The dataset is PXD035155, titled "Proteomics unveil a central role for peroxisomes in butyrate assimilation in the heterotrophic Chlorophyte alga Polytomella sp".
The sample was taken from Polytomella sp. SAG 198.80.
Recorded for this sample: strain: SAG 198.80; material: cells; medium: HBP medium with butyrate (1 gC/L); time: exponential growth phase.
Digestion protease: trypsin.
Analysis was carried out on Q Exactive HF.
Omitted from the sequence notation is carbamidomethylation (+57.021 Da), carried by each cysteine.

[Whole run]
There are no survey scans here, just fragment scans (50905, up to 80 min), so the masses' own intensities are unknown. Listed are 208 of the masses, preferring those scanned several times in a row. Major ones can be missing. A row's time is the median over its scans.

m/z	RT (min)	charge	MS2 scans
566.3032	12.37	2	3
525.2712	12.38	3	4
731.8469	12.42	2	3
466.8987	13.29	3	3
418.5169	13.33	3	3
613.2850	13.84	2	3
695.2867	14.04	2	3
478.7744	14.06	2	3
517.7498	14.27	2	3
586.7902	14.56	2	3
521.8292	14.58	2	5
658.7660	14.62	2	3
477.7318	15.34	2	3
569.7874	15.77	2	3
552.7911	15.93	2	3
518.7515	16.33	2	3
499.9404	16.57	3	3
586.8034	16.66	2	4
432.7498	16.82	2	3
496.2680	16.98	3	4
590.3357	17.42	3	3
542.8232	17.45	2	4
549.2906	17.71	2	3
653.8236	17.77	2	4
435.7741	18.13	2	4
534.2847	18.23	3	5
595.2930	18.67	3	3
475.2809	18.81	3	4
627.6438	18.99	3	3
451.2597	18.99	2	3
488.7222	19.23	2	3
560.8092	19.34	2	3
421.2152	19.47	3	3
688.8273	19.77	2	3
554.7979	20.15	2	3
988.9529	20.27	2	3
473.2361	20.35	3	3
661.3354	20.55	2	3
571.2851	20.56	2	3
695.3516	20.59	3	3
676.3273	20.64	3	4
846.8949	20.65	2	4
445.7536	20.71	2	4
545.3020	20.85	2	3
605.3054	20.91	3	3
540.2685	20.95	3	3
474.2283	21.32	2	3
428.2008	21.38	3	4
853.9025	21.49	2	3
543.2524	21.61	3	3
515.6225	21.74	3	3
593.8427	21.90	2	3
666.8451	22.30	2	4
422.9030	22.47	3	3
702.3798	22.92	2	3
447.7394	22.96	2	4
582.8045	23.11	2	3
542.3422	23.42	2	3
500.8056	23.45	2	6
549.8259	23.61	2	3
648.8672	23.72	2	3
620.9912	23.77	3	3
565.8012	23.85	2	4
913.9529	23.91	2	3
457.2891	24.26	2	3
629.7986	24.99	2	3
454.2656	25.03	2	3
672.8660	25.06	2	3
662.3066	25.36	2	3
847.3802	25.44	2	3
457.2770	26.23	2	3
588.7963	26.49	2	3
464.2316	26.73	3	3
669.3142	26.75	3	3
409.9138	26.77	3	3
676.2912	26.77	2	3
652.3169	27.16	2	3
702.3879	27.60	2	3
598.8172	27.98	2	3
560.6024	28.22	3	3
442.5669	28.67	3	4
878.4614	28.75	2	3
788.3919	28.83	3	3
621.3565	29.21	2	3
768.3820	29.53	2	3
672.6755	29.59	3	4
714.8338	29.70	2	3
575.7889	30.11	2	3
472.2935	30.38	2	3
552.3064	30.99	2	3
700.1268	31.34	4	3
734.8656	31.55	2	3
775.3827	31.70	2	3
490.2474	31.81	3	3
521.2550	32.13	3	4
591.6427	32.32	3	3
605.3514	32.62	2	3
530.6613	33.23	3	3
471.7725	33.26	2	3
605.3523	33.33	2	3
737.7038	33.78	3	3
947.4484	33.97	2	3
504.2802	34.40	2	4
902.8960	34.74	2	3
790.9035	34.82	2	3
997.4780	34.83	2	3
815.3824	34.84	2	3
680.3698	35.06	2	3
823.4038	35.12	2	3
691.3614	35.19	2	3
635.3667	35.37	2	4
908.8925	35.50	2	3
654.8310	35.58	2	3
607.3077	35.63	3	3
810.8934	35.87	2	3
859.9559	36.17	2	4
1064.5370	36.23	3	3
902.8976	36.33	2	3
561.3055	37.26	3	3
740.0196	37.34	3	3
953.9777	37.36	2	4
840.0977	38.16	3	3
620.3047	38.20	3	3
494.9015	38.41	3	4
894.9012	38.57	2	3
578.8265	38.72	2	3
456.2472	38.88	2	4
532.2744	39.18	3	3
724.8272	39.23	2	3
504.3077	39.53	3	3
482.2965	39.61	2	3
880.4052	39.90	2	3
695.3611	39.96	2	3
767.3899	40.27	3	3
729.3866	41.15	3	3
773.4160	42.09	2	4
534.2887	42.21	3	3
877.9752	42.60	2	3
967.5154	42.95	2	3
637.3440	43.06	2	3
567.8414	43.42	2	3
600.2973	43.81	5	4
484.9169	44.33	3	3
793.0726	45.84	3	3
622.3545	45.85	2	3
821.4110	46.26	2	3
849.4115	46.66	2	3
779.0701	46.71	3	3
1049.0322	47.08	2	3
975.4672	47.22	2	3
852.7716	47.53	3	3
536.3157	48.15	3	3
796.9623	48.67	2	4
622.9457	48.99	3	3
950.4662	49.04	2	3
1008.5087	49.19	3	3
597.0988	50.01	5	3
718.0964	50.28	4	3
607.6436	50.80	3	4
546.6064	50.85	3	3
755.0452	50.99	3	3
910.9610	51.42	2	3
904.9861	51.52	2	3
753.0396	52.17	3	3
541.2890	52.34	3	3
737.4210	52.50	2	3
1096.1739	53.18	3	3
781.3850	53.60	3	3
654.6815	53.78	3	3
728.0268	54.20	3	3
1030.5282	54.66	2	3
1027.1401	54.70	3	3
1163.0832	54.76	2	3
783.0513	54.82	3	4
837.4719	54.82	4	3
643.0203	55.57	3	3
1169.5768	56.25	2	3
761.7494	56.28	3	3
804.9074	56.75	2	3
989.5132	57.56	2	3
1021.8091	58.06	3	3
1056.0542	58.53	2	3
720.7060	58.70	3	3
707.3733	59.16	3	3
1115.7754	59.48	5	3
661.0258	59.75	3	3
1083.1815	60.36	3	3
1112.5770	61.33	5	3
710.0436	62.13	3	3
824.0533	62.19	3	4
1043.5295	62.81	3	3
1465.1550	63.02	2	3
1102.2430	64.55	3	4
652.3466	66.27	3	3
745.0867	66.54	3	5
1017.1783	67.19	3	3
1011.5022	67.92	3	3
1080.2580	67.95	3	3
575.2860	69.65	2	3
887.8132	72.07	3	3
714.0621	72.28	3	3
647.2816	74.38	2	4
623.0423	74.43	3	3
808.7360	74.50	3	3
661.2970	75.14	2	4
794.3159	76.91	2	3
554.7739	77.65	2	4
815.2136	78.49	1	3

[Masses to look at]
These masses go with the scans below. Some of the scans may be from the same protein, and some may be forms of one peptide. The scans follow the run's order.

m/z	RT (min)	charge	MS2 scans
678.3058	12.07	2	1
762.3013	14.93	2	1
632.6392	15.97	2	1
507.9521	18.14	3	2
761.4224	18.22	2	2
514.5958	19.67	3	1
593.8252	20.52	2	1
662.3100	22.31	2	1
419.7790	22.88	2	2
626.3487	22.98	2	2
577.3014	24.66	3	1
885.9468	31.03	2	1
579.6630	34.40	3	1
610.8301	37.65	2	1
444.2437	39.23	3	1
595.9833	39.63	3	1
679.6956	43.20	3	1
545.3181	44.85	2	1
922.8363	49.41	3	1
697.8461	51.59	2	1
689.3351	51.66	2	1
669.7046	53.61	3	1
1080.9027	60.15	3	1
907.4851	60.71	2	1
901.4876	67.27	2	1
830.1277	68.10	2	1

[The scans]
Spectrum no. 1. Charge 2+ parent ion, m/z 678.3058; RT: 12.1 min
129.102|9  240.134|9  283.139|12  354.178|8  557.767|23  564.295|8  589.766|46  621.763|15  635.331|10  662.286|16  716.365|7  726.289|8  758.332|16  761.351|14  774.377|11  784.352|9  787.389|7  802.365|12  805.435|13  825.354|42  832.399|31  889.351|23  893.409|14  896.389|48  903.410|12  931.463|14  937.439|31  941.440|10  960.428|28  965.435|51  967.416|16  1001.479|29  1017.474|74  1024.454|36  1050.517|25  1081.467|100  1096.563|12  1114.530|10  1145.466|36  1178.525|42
Plausible peptides: {"LPGGAAYEM[Oxidation]QM[Oxidation]R": 0.90}
Source protein: pyruvate decarboxylase (PPAR00522_LOCUS7740, A0A7S0YE52, Polytomella parva)
Peak labels:
* 726.289 = y5
* 889.351 = y6
* 1145.466 = y10
* 621.763 = y11^2
* 825.354 = y6-CH4SO
* 896.389 = y7-CH4SO
* 1024.454 = y9-CH4SO
* 1081.467 = y10-CH4SO
* 1178.525 = y11-CH4SO
* 589.766 = y11-CH4SO^2

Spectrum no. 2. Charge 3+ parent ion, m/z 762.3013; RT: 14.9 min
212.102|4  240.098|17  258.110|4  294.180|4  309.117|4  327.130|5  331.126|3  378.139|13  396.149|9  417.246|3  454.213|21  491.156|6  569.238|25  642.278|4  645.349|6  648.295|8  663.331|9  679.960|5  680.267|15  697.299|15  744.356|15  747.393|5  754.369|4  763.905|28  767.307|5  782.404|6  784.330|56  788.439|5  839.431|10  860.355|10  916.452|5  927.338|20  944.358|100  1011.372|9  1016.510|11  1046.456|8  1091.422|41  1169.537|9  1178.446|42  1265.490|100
Plausible peptides: unknown

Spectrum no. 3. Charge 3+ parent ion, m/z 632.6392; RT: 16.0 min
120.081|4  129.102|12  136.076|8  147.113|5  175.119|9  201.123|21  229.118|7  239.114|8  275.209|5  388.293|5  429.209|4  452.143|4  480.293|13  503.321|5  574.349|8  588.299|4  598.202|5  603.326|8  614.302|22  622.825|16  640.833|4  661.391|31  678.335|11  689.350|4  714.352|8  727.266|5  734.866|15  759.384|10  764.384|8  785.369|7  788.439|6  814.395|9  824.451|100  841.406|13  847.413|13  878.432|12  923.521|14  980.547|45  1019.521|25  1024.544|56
Plausible peptides: {"DLQEEN[Deamidated]GGAGVYSADLKK via the M+1 peak": 0.90}
Source protein: OBG-type G domain-containing protein (PPAR00522_LOCUS17505, A0A7S0YNC4, Polytomella parva)
Peak labels:
* 147.113 = y1
* 275.209 = y2
* 388.293 = y3
* 503.321 = y4
* 574.349 = y5
* 661.391 = y6
* 824.451 = y7
* 923.521 = y8
* 980.547 = y9
* 640.833 = y13^2
* 229.118 = b2
* 129.102 = y1-H2O
* 201.123 = a2
* 136.076 = immonium Y

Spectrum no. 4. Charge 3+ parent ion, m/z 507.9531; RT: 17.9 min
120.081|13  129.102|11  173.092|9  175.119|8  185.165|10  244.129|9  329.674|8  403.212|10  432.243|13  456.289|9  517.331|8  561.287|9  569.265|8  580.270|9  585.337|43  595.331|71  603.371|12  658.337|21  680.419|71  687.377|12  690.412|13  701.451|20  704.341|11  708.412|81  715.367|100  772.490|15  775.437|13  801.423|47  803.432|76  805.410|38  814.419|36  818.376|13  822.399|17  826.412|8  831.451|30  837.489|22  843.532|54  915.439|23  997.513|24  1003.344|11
Plausible peptides: {"NRIPGGIVGPEDVAK": 0.90}
Source protein: Uncharacterized protein (PPAR00522_LOCUS22762, A0A7S0VNC2, Polytomella parva)
Peak labels:
* 432.243 = y4
* 561.287 = y5
* 658.337 = y6
* 329.674 = y6^2
* 715.367 = y7
* 814.419 = y8
* 595.331 = b6
* 708.412 = b7
* 129.102 = y1-H2O
* 690.412 = b7-H2O
* 680.419 = a7

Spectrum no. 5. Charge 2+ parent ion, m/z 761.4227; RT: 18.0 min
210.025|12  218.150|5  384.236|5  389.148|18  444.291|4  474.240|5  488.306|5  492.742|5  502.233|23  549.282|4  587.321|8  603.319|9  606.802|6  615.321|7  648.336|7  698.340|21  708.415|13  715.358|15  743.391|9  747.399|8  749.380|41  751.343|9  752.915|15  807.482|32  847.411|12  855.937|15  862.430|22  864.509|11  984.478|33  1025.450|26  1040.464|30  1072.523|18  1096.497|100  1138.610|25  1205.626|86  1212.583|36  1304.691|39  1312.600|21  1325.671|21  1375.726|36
Plausible peptides: {"NRIPGGIVGPEDVAK": 0.99}
Source protein: Uncharacterized protein (PPAR00522_LOCUS22762, A0A7S0VNC2, Polytomella parva)
Peak labels:
* 218.150 = y2
* 715.358 = y7
* 1138.610 = y12
* 384.236 = b3
* 708.415 = b7
* 807.482 = b8
* 864.509 = b9
* 1205.626 = b12
* 603.319 = b12^2
* 1304.691 = b13
* 1375.726 = b14
* 698.340 = y7-NH3
* 752.915 = precursor-NH3^2

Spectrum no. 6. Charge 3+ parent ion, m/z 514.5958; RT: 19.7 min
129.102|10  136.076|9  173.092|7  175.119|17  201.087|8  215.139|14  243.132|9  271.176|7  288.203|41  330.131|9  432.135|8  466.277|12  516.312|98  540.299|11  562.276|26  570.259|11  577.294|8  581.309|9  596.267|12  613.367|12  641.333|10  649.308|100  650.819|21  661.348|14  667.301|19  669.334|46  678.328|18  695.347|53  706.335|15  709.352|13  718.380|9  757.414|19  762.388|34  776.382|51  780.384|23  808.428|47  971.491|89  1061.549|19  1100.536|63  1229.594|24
Plausible peptides: {"LETHDLALSCNIR": 0.99}
Source protein: Aldose 1-epimerase (PPAR00522_LOCUS17706, A0A7S0YNI9, Polytomella parva)
Peak labels:
* 175.119 = y1
* 288.203 = y2
* 562.276 = y4
* 649.308 = y5
* 762.388 = y6
* 1061.549 = y9
* 243.132 = b2
* 596.267 = b5
* 709.352 = b6
* 780.384 = b7
* 271.176 = y2-NH3
* 706.335 = y12-NH3^2
* 215.139 = a2
Apparently also in the isolation window: LEAEEYLNDRYK/3 at m/z 514.92, with y3 466.277, y5 695.347, y6 808.428, y7 971.491, y8 1100.536

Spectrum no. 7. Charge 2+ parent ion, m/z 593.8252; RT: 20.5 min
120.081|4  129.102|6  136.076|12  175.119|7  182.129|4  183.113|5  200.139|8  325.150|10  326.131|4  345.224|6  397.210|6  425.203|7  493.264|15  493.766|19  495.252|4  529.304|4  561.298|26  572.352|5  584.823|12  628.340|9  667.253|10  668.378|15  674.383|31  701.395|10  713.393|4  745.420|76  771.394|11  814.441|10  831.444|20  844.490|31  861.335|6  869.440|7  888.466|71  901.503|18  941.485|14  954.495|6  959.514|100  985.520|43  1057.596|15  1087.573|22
Plausible peptides: {"QVDVAISEAVR": 0.99}
Source protein: pyruvate decarboxylase (PPAR00522_LOCUS7740, A0A7S0YE52, Polytomella parva)
Peak labels:
* 175.119 = y1
* 345.224 = y3
* 561.298 = y5
* 674.383 = y6
* 745.420 = y7
* 844.490 = y8
* 959.514 = y9
* 325.150 = b3-H2O
* 326.131 = b3-NH3
* 425.203 = b4-NH3
* 495.252 = b5-H2O
* 200.139 = a2
* 584.823 = precursor-H2O^2

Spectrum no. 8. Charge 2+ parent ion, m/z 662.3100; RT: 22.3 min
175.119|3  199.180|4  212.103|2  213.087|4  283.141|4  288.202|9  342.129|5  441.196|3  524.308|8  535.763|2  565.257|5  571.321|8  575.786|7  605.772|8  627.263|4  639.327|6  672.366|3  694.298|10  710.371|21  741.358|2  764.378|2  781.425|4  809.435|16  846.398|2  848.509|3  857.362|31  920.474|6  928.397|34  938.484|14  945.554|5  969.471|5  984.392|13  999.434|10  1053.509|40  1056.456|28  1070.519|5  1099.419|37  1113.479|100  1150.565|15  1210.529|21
Compared with scan 1, this peptide measures about 31.99 Da lighter. Moved by the same mass, divided by the ion's charge: scan 1's y5 to 694.298, y6 to 857.362, y10 to 1113.479, y11^2 to 605.772.
Plausible peptides: {"LPGGAAYEMQMR": 0.99}
Source protein: pyruvate decarboxylase (PPAR00522_LOCUS7740, A0A7S0YE52, Polytomella parva)
Peak labels:
* 175.119 = y1
* 565.257 = y4
* 694.298 = y5
* 857.362 = y6
* 928.397 = y7
* 999.434 = y8
* 1056.456 = y9
* 1113.479 = y10
* 1210.529 = y11
* 605.772 = y11^2
* 741.358 = b8-H2O
* 212.103 = PGG internal
* 283.141 = PGGA internal

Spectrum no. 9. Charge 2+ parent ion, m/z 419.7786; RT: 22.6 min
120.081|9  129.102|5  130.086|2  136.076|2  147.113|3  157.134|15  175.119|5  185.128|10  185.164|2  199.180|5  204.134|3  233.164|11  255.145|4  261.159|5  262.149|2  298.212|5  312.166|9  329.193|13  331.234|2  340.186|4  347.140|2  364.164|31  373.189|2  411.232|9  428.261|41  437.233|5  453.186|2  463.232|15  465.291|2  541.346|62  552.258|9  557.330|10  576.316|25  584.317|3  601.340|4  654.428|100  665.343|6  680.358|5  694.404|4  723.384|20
Plausible peptides: {"AIIIVGPR": 0.99}
Source protein: pyruvate decarboxylase (PPAR00522_LOCUS7740, A0A7S0YE52, Polytomella parva)
Peak labels:
* 175.119 = y1
* 329.193 = y3
* 428.261 = y4
* 541.346 = y5
* 654.428 = y6
* 185.128 = b2
* 298.212 = b3
* 255.145 = y2-NH3
* 312.166 = y3-NH3
* 411.232 = y4-NH3
* 157.134 = a2

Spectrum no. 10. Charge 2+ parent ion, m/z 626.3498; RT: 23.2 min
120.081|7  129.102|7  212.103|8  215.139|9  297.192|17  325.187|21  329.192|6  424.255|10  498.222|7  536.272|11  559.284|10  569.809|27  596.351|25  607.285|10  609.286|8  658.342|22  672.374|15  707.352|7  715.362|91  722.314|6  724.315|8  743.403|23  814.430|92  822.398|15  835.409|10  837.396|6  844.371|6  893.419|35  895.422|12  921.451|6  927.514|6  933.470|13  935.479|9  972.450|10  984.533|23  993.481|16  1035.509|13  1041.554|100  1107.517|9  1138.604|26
Compared with scan 5, this peptide measures about 270.15 Da lighter. Shared peaks include scan 5's y7 and y12. Moved by the same mass: scan 5's b12 to 935.479 (b10 here).
Plausible peptides: {"IPGGIVGPEDVAK": 0.99}
Source protein: Uncharacterized protein (PPAR00522_LOCUS22762, A0A7S0VNC2, Polytomella parva)
Peak labels:
* 658.342 = y6
* 715.362 = y7
* 814.430 = y8
* 927.514 = y9
* 984.533 = y10
* 1041.554 = y11
* 1138.604 = y12
* 569.809 = y12^2
* 325.187 = b4
* 935.479 = b10
* 129.102 = y1-H2O
* 297.192 = a4
* 212.103 = PGG internal
* 424.255 = PGGIV internal

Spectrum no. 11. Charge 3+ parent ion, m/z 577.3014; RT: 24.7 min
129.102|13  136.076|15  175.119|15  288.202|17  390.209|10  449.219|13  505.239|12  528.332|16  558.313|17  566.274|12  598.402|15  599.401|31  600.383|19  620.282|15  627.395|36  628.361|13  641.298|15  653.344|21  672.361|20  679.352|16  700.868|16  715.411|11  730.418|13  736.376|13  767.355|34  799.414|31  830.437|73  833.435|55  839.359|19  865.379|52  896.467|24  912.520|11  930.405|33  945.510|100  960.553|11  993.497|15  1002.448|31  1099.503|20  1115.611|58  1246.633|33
Plausible peptides: {"ESLGPMGINTENALKR": 0.90}
Source protein: OBG-type G domain-containing protein (PPAR00522_LOCUS17505, A0A7S0YNC4, Polytomella parva)
Peak labels:
* 175.119 = y1
* 730.418 = y6
* 945.510 = y8
* 1115.611 = y10
* 558.313 = y10^2
* 672.361 = y12^2
* 700.868 = y13^2

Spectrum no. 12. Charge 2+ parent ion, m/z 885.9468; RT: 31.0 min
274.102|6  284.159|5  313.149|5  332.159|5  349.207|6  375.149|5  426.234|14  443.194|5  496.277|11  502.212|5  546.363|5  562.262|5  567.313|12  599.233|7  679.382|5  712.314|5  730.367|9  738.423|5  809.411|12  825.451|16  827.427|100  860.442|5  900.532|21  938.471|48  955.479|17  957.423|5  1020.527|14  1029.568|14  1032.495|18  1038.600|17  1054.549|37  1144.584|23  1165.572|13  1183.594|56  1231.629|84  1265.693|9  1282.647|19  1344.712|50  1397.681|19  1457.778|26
Plausible peptides: {"LTSADVEVQPYAFTTK via the M+1 peak": 0.99}
Source protein: OBG-type G domain-containing protein (PPAR00522_LOCUS17505, A0A7S0YNC4, Polytomella parva)
Peak labels:
* 349.207 = y3
* 496.277 = y4
* 567.313 = y5
* 730.367 = y6
* 827.427 = y7
* 955.479 = y8
* 1054.549 = y9
* 1183.594 = y10
* 1282.647 = y11
* 1397.681 = y12
* 809.411 = y7-H2O
* 938.471 = y8-NH3
* 1165.572 = y10-H2O
* 284.159 = b3-H2O
* 274.102 = SAD internal
* 332.159 = PYA internal
* 375.149 = TSAD internal

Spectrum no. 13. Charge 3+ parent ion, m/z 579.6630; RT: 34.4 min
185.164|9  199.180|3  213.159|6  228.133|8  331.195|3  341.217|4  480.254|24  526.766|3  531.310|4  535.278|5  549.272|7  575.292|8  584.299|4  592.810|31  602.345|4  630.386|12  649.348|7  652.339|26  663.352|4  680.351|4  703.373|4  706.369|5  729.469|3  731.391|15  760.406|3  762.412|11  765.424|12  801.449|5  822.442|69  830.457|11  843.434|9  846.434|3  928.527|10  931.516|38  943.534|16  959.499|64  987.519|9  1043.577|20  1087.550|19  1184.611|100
Plausible peptides: {"VLLNLPQHGIGGIYSR": 0.99}
Source protein: Uncharacterized protein (PPAR00522_LOCUS293, A0A7S0UM05, Polytomella parva)
Peak labels:
* 652.339 = y6
* 765.424 = y7
* 822.442 = y8
* 959.499 = y9
* 480.254 = y9^2
* 1087.550 = y10
* 1184.611 = y11
* 592.810 = y11^2
* 649.348 = y12^2
* 706.369 = y13^2
* 213.159 = b2
* 535.278 = y10-H2O^2
* 584.299 = y11-NH3^2
* 185.164 = a2
* 228.133 = LN internal
* 341.217 = LLN internal

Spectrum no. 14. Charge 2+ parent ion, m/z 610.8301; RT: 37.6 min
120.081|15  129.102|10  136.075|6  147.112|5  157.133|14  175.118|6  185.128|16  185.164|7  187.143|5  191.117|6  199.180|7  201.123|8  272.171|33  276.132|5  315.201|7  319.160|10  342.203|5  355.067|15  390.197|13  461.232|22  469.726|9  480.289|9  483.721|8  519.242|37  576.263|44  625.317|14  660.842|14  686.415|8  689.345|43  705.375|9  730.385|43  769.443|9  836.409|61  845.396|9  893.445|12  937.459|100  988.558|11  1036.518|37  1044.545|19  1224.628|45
Plausible peptides: {"ALVTFLDAAGDK": 0.99}
Source protein: RNA cytidine acetyltransferase (PPAR00522_LOCUS20104, A0A7S0VLN3, Polytomella parva)
Peak labels:
* 147.112 = y1
* 319.160 = y3
* 390.197 = y4
* 461.232 = y5
* 576.263 = y6
* 689.345 = y7
* 836.409 = y8
* 937.459 = y9
* 1036.518 = y10
* 185.128 = b2
* 129.102 = y1-H2O
* 157.133 = a2
* 201.123 = VT internal
* 120.081 = immonium F

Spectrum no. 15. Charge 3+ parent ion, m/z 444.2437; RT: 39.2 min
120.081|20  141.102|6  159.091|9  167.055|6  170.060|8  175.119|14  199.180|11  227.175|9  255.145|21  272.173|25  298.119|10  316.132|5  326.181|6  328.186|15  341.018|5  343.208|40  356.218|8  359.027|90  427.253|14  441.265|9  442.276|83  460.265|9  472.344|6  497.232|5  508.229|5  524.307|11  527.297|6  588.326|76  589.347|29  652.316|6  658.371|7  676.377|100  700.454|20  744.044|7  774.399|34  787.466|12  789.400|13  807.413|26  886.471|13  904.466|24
Plausible peptides: {"ILEAPMSFVAPR": 0.99}
Source protein: Uncharacterized protein (PPAR00522_LOCUS22762, A0A7S0VNC2, Polytomella parva)
Peak labels:
* 175.119 = y1
* 272.173 = y2
* 343.208 = y3
* 442.276 = y4
* 589.347 = y5
* 676.377 = y6
* 807.413 = y7
* 904.466 = y8
* 227.175 = b2
* 356.218 = b3
* 427.253 = b4
* 524.307 = b5
* 255.145 = y2-NH3
* 326.181 = y3-NH3
* 658.371 = y6-H2O
* 789.400 = y7-H2O
* 199.180 = a2
* 298.119 = PMS-H2O internal
* 316.132 = PMS internal
* 120.081 = immonium F

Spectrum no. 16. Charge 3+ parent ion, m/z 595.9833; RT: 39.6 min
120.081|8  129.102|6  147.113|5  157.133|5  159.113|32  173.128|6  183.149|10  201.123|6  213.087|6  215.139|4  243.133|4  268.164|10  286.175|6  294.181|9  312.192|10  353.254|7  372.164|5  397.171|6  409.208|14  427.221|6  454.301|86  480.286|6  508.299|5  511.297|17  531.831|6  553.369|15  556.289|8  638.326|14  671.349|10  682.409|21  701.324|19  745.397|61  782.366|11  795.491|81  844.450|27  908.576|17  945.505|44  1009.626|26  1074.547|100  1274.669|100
Plausible peptides: {"SVDPITVETVFSHVQK": 0.90}
Source protein: pyruvate decarboxylase (PPAR00522_LOCUS7740, A0A7S0YE52, Polytomella parva)
Peak labels:
* 147.113 = y1
* 511.297 = y4
* 745.397 = y6
* 945.505 = y8
* 1074.547 = y9
* 1274.669 = y11
* 129.102 = y1-H2O
* 159.113 = a2
* 173.128 = TV-CO internal
* 201.123 = TV internal
* 213.087 = DP internal
* 215.139 = IT internal
* 294.181 = PIT-H2O internal
* 312.192 = PIT internal
* 372.164 = FSH internal
* 120.081 = immonium F

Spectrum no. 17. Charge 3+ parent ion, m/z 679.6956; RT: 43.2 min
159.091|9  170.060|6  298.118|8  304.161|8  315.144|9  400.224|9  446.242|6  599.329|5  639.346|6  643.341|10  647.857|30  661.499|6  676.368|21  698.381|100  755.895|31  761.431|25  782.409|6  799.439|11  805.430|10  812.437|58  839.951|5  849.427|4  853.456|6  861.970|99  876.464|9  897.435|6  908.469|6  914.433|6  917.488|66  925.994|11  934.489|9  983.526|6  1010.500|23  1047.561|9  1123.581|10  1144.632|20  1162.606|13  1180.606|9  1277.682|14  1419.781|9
Plausible peptides: {"WQVLDTPGILDRPLEER": 0.99}
Source protein: OBG-type G domain-containing protein (PPAR00522_LOCUS17505, A0A7S0YNC4, Polytomella parva)
Peak labels:
* 304.161 = y2
* 643.341 = y5
* 799.439 = y6
* 400.224 = y6^2
* 599.329 = y10^2
* 647.857 = y11^2
* 698.381 = y12^2
* 755.895 = y13^2
* 812.437 = y14^2
* 861.970 = y15^2
* 925.994 = y16^2
* 315.144 = b2
* 897.435 = b8
* 782.409 = y6-NH3
* 1277.682 = y11-NH3
* 639.346 = y11-NH3^2
* 853.456 = y15-NH3^2
* 917.488 = y16-NH3^2
* 298.118 = b2-NH3
* 159.091 = immonium W

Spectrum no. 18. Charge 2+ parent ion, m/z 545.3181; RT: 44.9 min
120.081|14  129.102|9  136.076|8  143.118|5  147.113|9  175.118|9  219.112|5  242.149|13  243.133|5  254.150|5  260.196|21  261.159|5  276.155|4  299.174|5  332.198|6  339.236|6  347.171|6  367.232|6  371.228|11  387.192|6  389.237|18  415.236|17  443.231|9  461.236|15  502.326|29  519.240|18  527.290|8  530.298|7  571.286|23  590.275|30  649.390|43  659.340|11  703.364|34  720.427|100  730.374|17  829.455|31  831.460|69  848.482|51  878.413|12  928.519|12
Plausible peptides: {"AGLQAFLELK": 0.99}
Source protein: pyruvate decarboxylase (PPAR00522_LOCUS7740, A0A7S0YE52, Polytomella parva)
Peak labels:
* 147.113 = y1
* 260.196 = y2
* 389.237 = y3
* 502.326 = y4
* 649.390 = y5
* 720.427 = y6
* 848.482 = y7
* 242.149 = b3
* 129.102 = y1-H2O
* 371.228 = y3-H2O
* 831.460 = y7-NH3
* 571.286 = b6-NH3
* 219.112 = AF internal
* 243.133 = LE internal
* 261.159 = FL internal
* 332.198 = AFL internal
* 347.171 = QAF internal
* 461.236 = AFLE internal
* 120.081 = immonium F

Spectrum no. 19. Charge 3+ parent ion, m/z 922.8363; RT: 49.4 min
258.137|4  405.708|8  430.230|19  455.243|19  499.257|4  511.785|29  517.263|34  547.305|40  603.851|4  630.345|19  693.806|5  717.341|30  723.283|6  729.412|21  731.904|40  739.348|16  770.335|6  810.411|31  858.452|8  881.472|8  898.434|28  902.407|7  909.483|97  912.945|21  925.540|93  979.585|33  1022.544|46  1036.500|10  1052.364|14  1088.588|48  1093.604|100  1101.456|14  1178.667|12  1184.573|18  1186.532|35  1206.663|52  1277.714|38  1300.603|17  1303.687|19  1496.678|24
Plausible peptides: {"RPEVQEAVLALANASQYPVVISPDAK via the M+1 peak": 0.99}
Source protein: pyruvate decarboxylase (PPAR00522_LOCUS7740, A0A7S0YE52, Polytomella parva)
Peak labels:
* 430.230 = y4
* 517.263 = y5
* 630.345 = y6
* 729.412 = y7
* 925.540 = y9
* 1088.588 = y10
* 1303.687 = y12
* 810.411 = b7
* 405.708 = b7^2
* 909.483 = b8
* 455.243 = b8^2
* 1022.544 = b9
* 511.785 = b9^2
* 1093.604 = b10
* 547.305 = b10^2
* 1206.663 = b11
* 603.851 = b11^2
* 1277.714 = b12
* 731.904 = b14^2
* 499.257 = y5-H2O

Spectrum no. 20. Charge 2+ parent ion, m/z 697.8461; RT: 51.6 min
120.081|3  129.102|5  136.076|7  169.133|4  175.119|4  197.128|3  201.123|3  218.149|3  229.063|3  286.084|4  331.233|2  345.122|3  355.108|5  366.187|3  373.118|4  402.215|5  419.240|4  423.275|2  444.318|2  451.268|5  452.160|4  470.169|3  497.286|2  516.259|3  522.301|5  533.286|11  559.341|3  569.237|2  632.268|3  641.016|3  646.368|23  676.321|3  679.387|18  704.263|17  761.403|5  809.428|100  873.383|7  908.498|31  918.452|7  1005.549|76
Plausible peptides: {"MNGSPVYLNPFR": 0.99}
Source protein: Uncharacterized protein (PPAR00522_LOCUS22762, A0A7S0VNC2, Polytomella parva)
Peak labels:
* 175.119 = y1
* 419.240 = y3
* 533.286 = y4
* 646.368 = y5
* 809.428 = y6
* 908.498 = y7
* 1005.549 = y8
* 402.215 = y3-NH3
* 516.259 = y4-NH3
* 229.063 = b2-NH3
* 286.084 = b3-NH3
* 373.118 = b4-NH3
* 470.169 = b5-NH3
* 569.237 = b6-NH3
* 169.133 = PV-CO internal
* 197.128 = PV internal
* 120.081 = immonium F
* 136.076 = immonium Y

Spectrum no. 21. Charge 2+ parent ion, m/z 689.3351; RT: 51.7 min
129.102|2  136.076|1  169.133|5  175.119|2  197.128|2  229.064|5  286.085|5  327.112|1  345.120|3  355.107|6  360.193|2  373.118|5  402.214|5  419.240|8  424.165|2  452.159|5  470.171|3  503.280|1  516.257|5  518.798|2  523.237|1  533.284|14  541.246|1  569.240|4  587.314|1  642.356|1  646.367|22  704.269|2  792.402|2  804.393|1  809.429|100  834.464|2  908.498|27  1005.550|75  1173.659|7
Against scan 20, this peptide measures about 17.02 Da lighter. Recurring here: scan 20's y1, y3, y4, y5, y6, y7 and y8.
Plausible peptides: {"MN[Ammonia-loss]GSPVYLNPFR": 0.70}
Source protein: Uncharacterized protein (PPAR00522_LOCUS22762, A0A7S0VNC2, Polytomella parva), if the peptide is right
Peak labels:
* 175.119 = y1
* 419.240 = y3
* 533.284 = y4
* 646.367 = y5
* 809.429 = y6
* 908.498 = y7
* 1005.550 = y8
* 503.280 = y8^2
* 229.064 = b2
* 286.085 = b3
* 373.118 = b4
* 470.171 = b5
* 569.240 = b6
* 402.214 = y3-NH3
* 516.257 = y4-NH3
* 792.402 = y6-NH3
* 355.107 = b4-H2O
* 452.159 = b5-H2O
* 345.120 = a4
* 541.246 = a6
* 169.133 = PV-CO internal
* 197.128 = PV internal
* 360.193 = PVY internal
* 136.076 = immonium Y

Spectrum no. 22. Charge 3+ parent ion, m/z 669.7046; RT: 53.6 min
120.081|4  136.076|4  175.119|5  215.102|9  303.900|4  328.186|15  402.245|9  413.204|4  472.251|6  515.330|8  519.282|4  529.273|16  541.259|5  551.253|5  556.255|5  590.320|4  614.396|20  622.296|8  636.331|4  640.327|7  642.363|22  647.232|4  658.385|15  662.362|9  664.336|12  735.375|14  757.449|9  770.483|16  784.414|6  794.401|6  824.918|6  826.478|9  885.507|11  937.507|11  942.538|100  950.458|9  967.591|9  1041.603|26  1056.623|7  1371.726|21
Plausible peptides: {"VAHENIASQLGQVLQELR via the M+2 peak": 0.99}
Source protein: Phospholipid-transporting ATPase (PPAR00522_LOCUS22669, A0A7S0VNA4, Polytomella parva)
Peak labels:
* 175.119 = y1
* 658.385 = y5
* 757.449 = y6
* 885.507 = y7
* 942.538 = y8
* 551.253 = b5
* 664.336 = b6
* 735.375 = b7
* 950.458 = b9
* 662.362 = y12-H2O^2

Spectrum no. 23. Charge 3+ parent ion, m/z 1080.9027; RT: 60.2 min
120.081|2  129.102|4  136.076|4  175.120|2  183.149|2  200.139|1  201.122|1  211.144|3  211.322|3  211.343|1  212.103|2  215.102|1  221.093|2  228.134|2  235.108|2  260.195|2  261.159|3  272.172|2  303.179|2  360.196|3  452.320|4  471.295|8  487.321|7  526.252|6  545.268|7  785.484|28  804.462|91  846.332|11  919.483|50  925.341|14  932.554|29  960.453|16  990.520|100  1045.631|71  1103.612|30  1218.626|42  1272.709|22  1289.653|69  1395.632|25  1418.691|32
Plausible peptides: {"YGLKPIIFLINNGGYASEADIADGPYNIIK via the M+1 peak": 0.50, "YGLKPIIFLINN[Deamidated]GGYASEADIADGPYNIIK": 0.30, "YGLKPIIFLIN[Deamidated]NGGYASEADIADGPYNIIK": 0.05}
A deamidated peptide is hard to tell from a heavier isotope of the unmodified one.
Source protein: pyruvate decarboxylase (PPAR00522_LOCUS7740, A0A7S0YE52, Polytomella parva)
Peak labels, taking the likeliest candidate:
* 260.195 = y2
* 487.321 = y4
* 804.462 = y7
* 919.483 = y8
* 990.520 = y9
* 1103.612 = y10
* 1218.626 = y11
* 1289.653 = y12
* 1418.691 = y13
* 221.093 = b2
* 785.484 = b7
* 932.554 = b8
* 1045.631 = b9
* 129.102 = y1-H2O
* 183.149 = PI-CO internal
* 200.139 = IN-CO internal
* 211.144 = PI internal
* 228.134 = IN internal
* 235.108 = YA internal
* 261.159 = IF internal
* 452.320 = LKPI internal
* 471.295 = PIIF internal
* 120.081 = immonium F
* 136.076 = immonium Y

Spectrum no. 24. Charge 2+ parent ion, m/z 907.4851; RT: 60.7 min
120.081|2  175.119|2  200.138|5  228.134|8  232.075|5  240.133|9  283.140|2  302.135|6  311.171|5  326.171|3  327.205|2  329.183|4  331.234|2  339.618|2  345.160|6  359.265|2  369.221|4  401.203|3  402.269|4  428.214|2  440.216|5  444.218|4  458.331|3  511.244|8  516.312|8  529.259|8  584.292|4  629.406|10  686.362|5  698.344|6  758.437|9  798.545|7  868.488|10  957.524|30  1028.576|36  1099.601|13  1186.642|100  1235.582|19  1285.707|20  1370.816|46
Plausible peptides: {"NLTEAVSAAAQELNAALK": 0.99}
Source protein: pyruvate decarboxylase (PPAR00522_LOCUS7740, A0A7S0YE52, Polytomella parva)
Peak labels:
* 331.234 = y3
* 402.269 = y4
* 516.312 = y5
* 629.406 = y6
* 758.437 = y7
* 957.524 = y9
* 1028.576 = y10
* 1099.601 = y11
* 1186.642 = y12
* 1285.707 = y13
* 228.134 = b2
* 329.183 = b3
* 529.259 = b5
* 868.488 = y8-H2O
* 311.171 = b3-H2O
* 440.216 = b4-H2O
* 511.244 = b5-H2O
* 698.344 = b7-NH3
* 200.138 = a2
* 302.135 = TEA internal
* 401.203 = TEAV internal
* 428.214 = ELNA internal

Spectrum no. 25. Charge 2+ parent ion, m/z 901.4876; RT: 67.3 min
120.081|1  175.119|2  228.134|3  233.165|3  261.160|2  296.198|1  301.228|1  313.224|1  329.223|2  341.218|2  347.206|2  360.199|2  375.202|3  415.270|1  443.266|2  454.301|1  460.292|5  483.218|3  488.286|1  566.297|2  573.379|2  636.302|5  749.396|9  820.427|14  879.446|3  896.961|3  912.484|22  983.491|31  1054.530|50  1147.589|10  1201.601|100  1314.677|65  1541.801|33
Plausible peptides: {"FLGGLLFAYALFEANR": 0.99}
Source protein: Uncharacterized protein (PPAR00522_LOCUS22762, A0A7S0VNC2, Polytomella parva)
Peak labels:
* 175.119 = y1
* 360.199 = y3
* 636.302 = y5
* 749.396 = y6
* 820.427 = y7
* 983.491 = y8
* 1054.530 = y9
* 1201.601 = y10
* 1314.677 = y11
* 1541.801 = y14
* 261.160 = b2
* 375.202 = b4
* 488.286 = b5
* 233.165 = a2
* 347.206 = a4
* 460.292 = a5
* 228.134 = LGG internal
* 341.218 = LGGL internal
* 120.081 = immonium F

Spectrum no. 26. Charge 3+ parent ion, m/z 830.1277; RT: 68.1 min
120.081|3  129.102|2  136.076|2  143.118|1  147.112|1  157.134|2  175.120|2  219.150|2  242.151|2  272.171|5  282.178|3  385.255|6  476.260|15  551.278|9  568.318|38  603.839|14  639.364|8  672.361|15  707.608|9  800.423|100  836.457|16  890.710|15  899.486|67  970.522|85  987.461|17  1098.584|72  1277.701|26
Plausible peptides: {"APDVSVLTAPLAAAIQAVGAASELPR": 0.90}
Source protein: C-CAP/cofactor C-like domain-containing protein (PPAR00522_LOCUS22022, A0A7S0VUA1, Polytomella parva)
Peak labels:
* 175.120 = y1
* 272.171 = y2
* 385.255 = y3
* 672.361 = y6
* 800.423 = y8
* 899.486 = y9
* 970.522 = y10
* 1098.584 = y11
* 1277.701 = b14
* 551.278 = b6-H2O
* 836.457 = b9-H2O
* 242.151 = IQ internal
* 282.178 = APL internal

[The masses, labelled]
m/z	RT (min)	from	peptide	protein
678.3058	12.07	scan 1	LPGGAAYEM[Oxidation]QM[Oxidation]R	pyruvate decarboxylase (A0A7S0YE52)
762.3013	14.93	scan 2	no label	-
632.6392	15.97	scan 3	DLQEEN[Deamidated]GGAGVYSADLKK via the M+1 peak	OBG-type G domain-containing protein (A0A7S0YNC4)
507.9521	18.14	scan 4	NRIPGGIVGPEDVAK	Uncharacterized protein (A0A7S0VNC2)
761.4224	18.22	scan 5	NRIPGGIVGPEDVAK	Uncharacterized protein (A0A7S0VNC2)
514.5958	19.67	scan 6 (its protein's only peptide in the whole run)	LETHDLALSCNIR	Aldose 1-epimerase (A0A7S0YNI9) (rests on one peptide)
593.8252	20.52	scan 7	QVDVAISEAVR	pyruvate decarboxylase (A0A7S0YE52)
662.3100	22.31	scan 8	LPGGAAYEMQMR	pyruvate decarboxylase (A0A7S0YE52)
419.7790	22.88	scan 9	AIIIVGPR	pyruvate decarboxylase (A0A7S0YE52)
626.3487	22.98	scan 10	IPGGIVGPEDVAK	Uncharacterized protein (A0A7S0VNC2)
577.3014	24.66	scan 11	ESLGPMGINTENALKR	OBG-type G domain-containing protein (A0A7S0YNC4)
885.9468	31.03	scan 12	LTSADVEVQPYAFTTK via the M+1 peak	OBG-type G domain-containing protein (A0A7S0YNC4)
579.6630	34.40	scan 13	VLLNLPQHGIGGIYSR	Uncharacterized protein (A0A7S0UM05)
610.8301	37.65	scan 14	ALVTFLDAAGDK	RNA cytidine acetyltransferase (A0A7S0VLN3)
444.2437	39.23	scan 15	ILEAPMSFVAPR	Uncharacterized protein (A0A7S0VNC2)
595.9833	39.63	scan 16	SVDPITVETVFSHVQK	pyruvate decarboxylase (A0A7S0YE52)
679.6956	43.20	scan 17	WQVLDTPGILDRPLEER	OBG-type G domain-containing protein (A0A7S0YNC4)
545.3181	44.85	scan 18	AGLQAFLELK	pyruvate decarboxylase (A0A7S0YE52)
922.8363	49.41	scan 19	RPEVQEAVLALANASQYPVVISPDAK via the M+1 peak	pyruvate decarboxylase (A0A7S0YE52)
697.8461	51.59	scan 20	MNGSPVYLNPFR	Uncharacterized protein (A0A7S0VNC2)
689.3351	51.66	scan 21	MN[Ammonia-loss]GSPVYLNPFR (uncertain)	Uncharacterized protein (A0A7S0VNC2), if the peptide is right
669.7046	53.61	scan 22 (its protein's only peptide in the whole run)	VAHENIASQLGQVLQELR via the M+2 peak	Phospholipid-transporting ATPase (A0A7S0VNA4) (rests on one peptide)
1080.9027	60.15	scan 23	YGLKPIIFLINNGGYASEADIADGPYNIIK via the M+1 peak (uncertain)	pyruvate decarboxylase (A0A7S0YE52)
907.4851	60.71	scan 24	NLTEAVSAAAQELNAALK	pyruvate decarboxylase (A0A7S0YE52)
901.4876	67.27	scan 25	FLGGLLFAYALFEANR	Uncharacterized protein (A0A7S0VNC2)
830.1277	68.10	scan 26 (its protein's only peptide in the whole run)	APDVSVLTAPLAAAIQAVGAASELPR	C-CAP/cofactor C-like domain-containing protein (A0A7S0VUA1) (rests on one peptide)

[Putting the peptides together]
- Scans 1, 7, 8, 9, 16, 18, 19, 23 and 24: 8 peptides of pyruvate decarboxylase (PPAR00522_LOCUS7740, A0A7S0YE52, Polytomella parva). These scans cover residues 150-160, 202-227, 230-255, 349-358, 372-387, 411-422 and 471-500 of its 577 residues.
- Scans 3, 11, 12 and 17: 4 peptides of OBG-type G domain-containing protein (PPAR00522_LOCUS17505, A0A7S0YNC4, Polytomella parva). These scans cover residues 158-173, 187-203, 392-409 and 526-541 of its 661 residues.
- Scans 4, 5, 10, 15, 20 and 25: 5 peptides of Uncharacterized protein (PPAR00522_LOCUS22762, A0A7S0VNC2, Polytomella parva). These scans cover residues 53-80 and 108-134 of its 138 residues. Scan 21 may belong here too.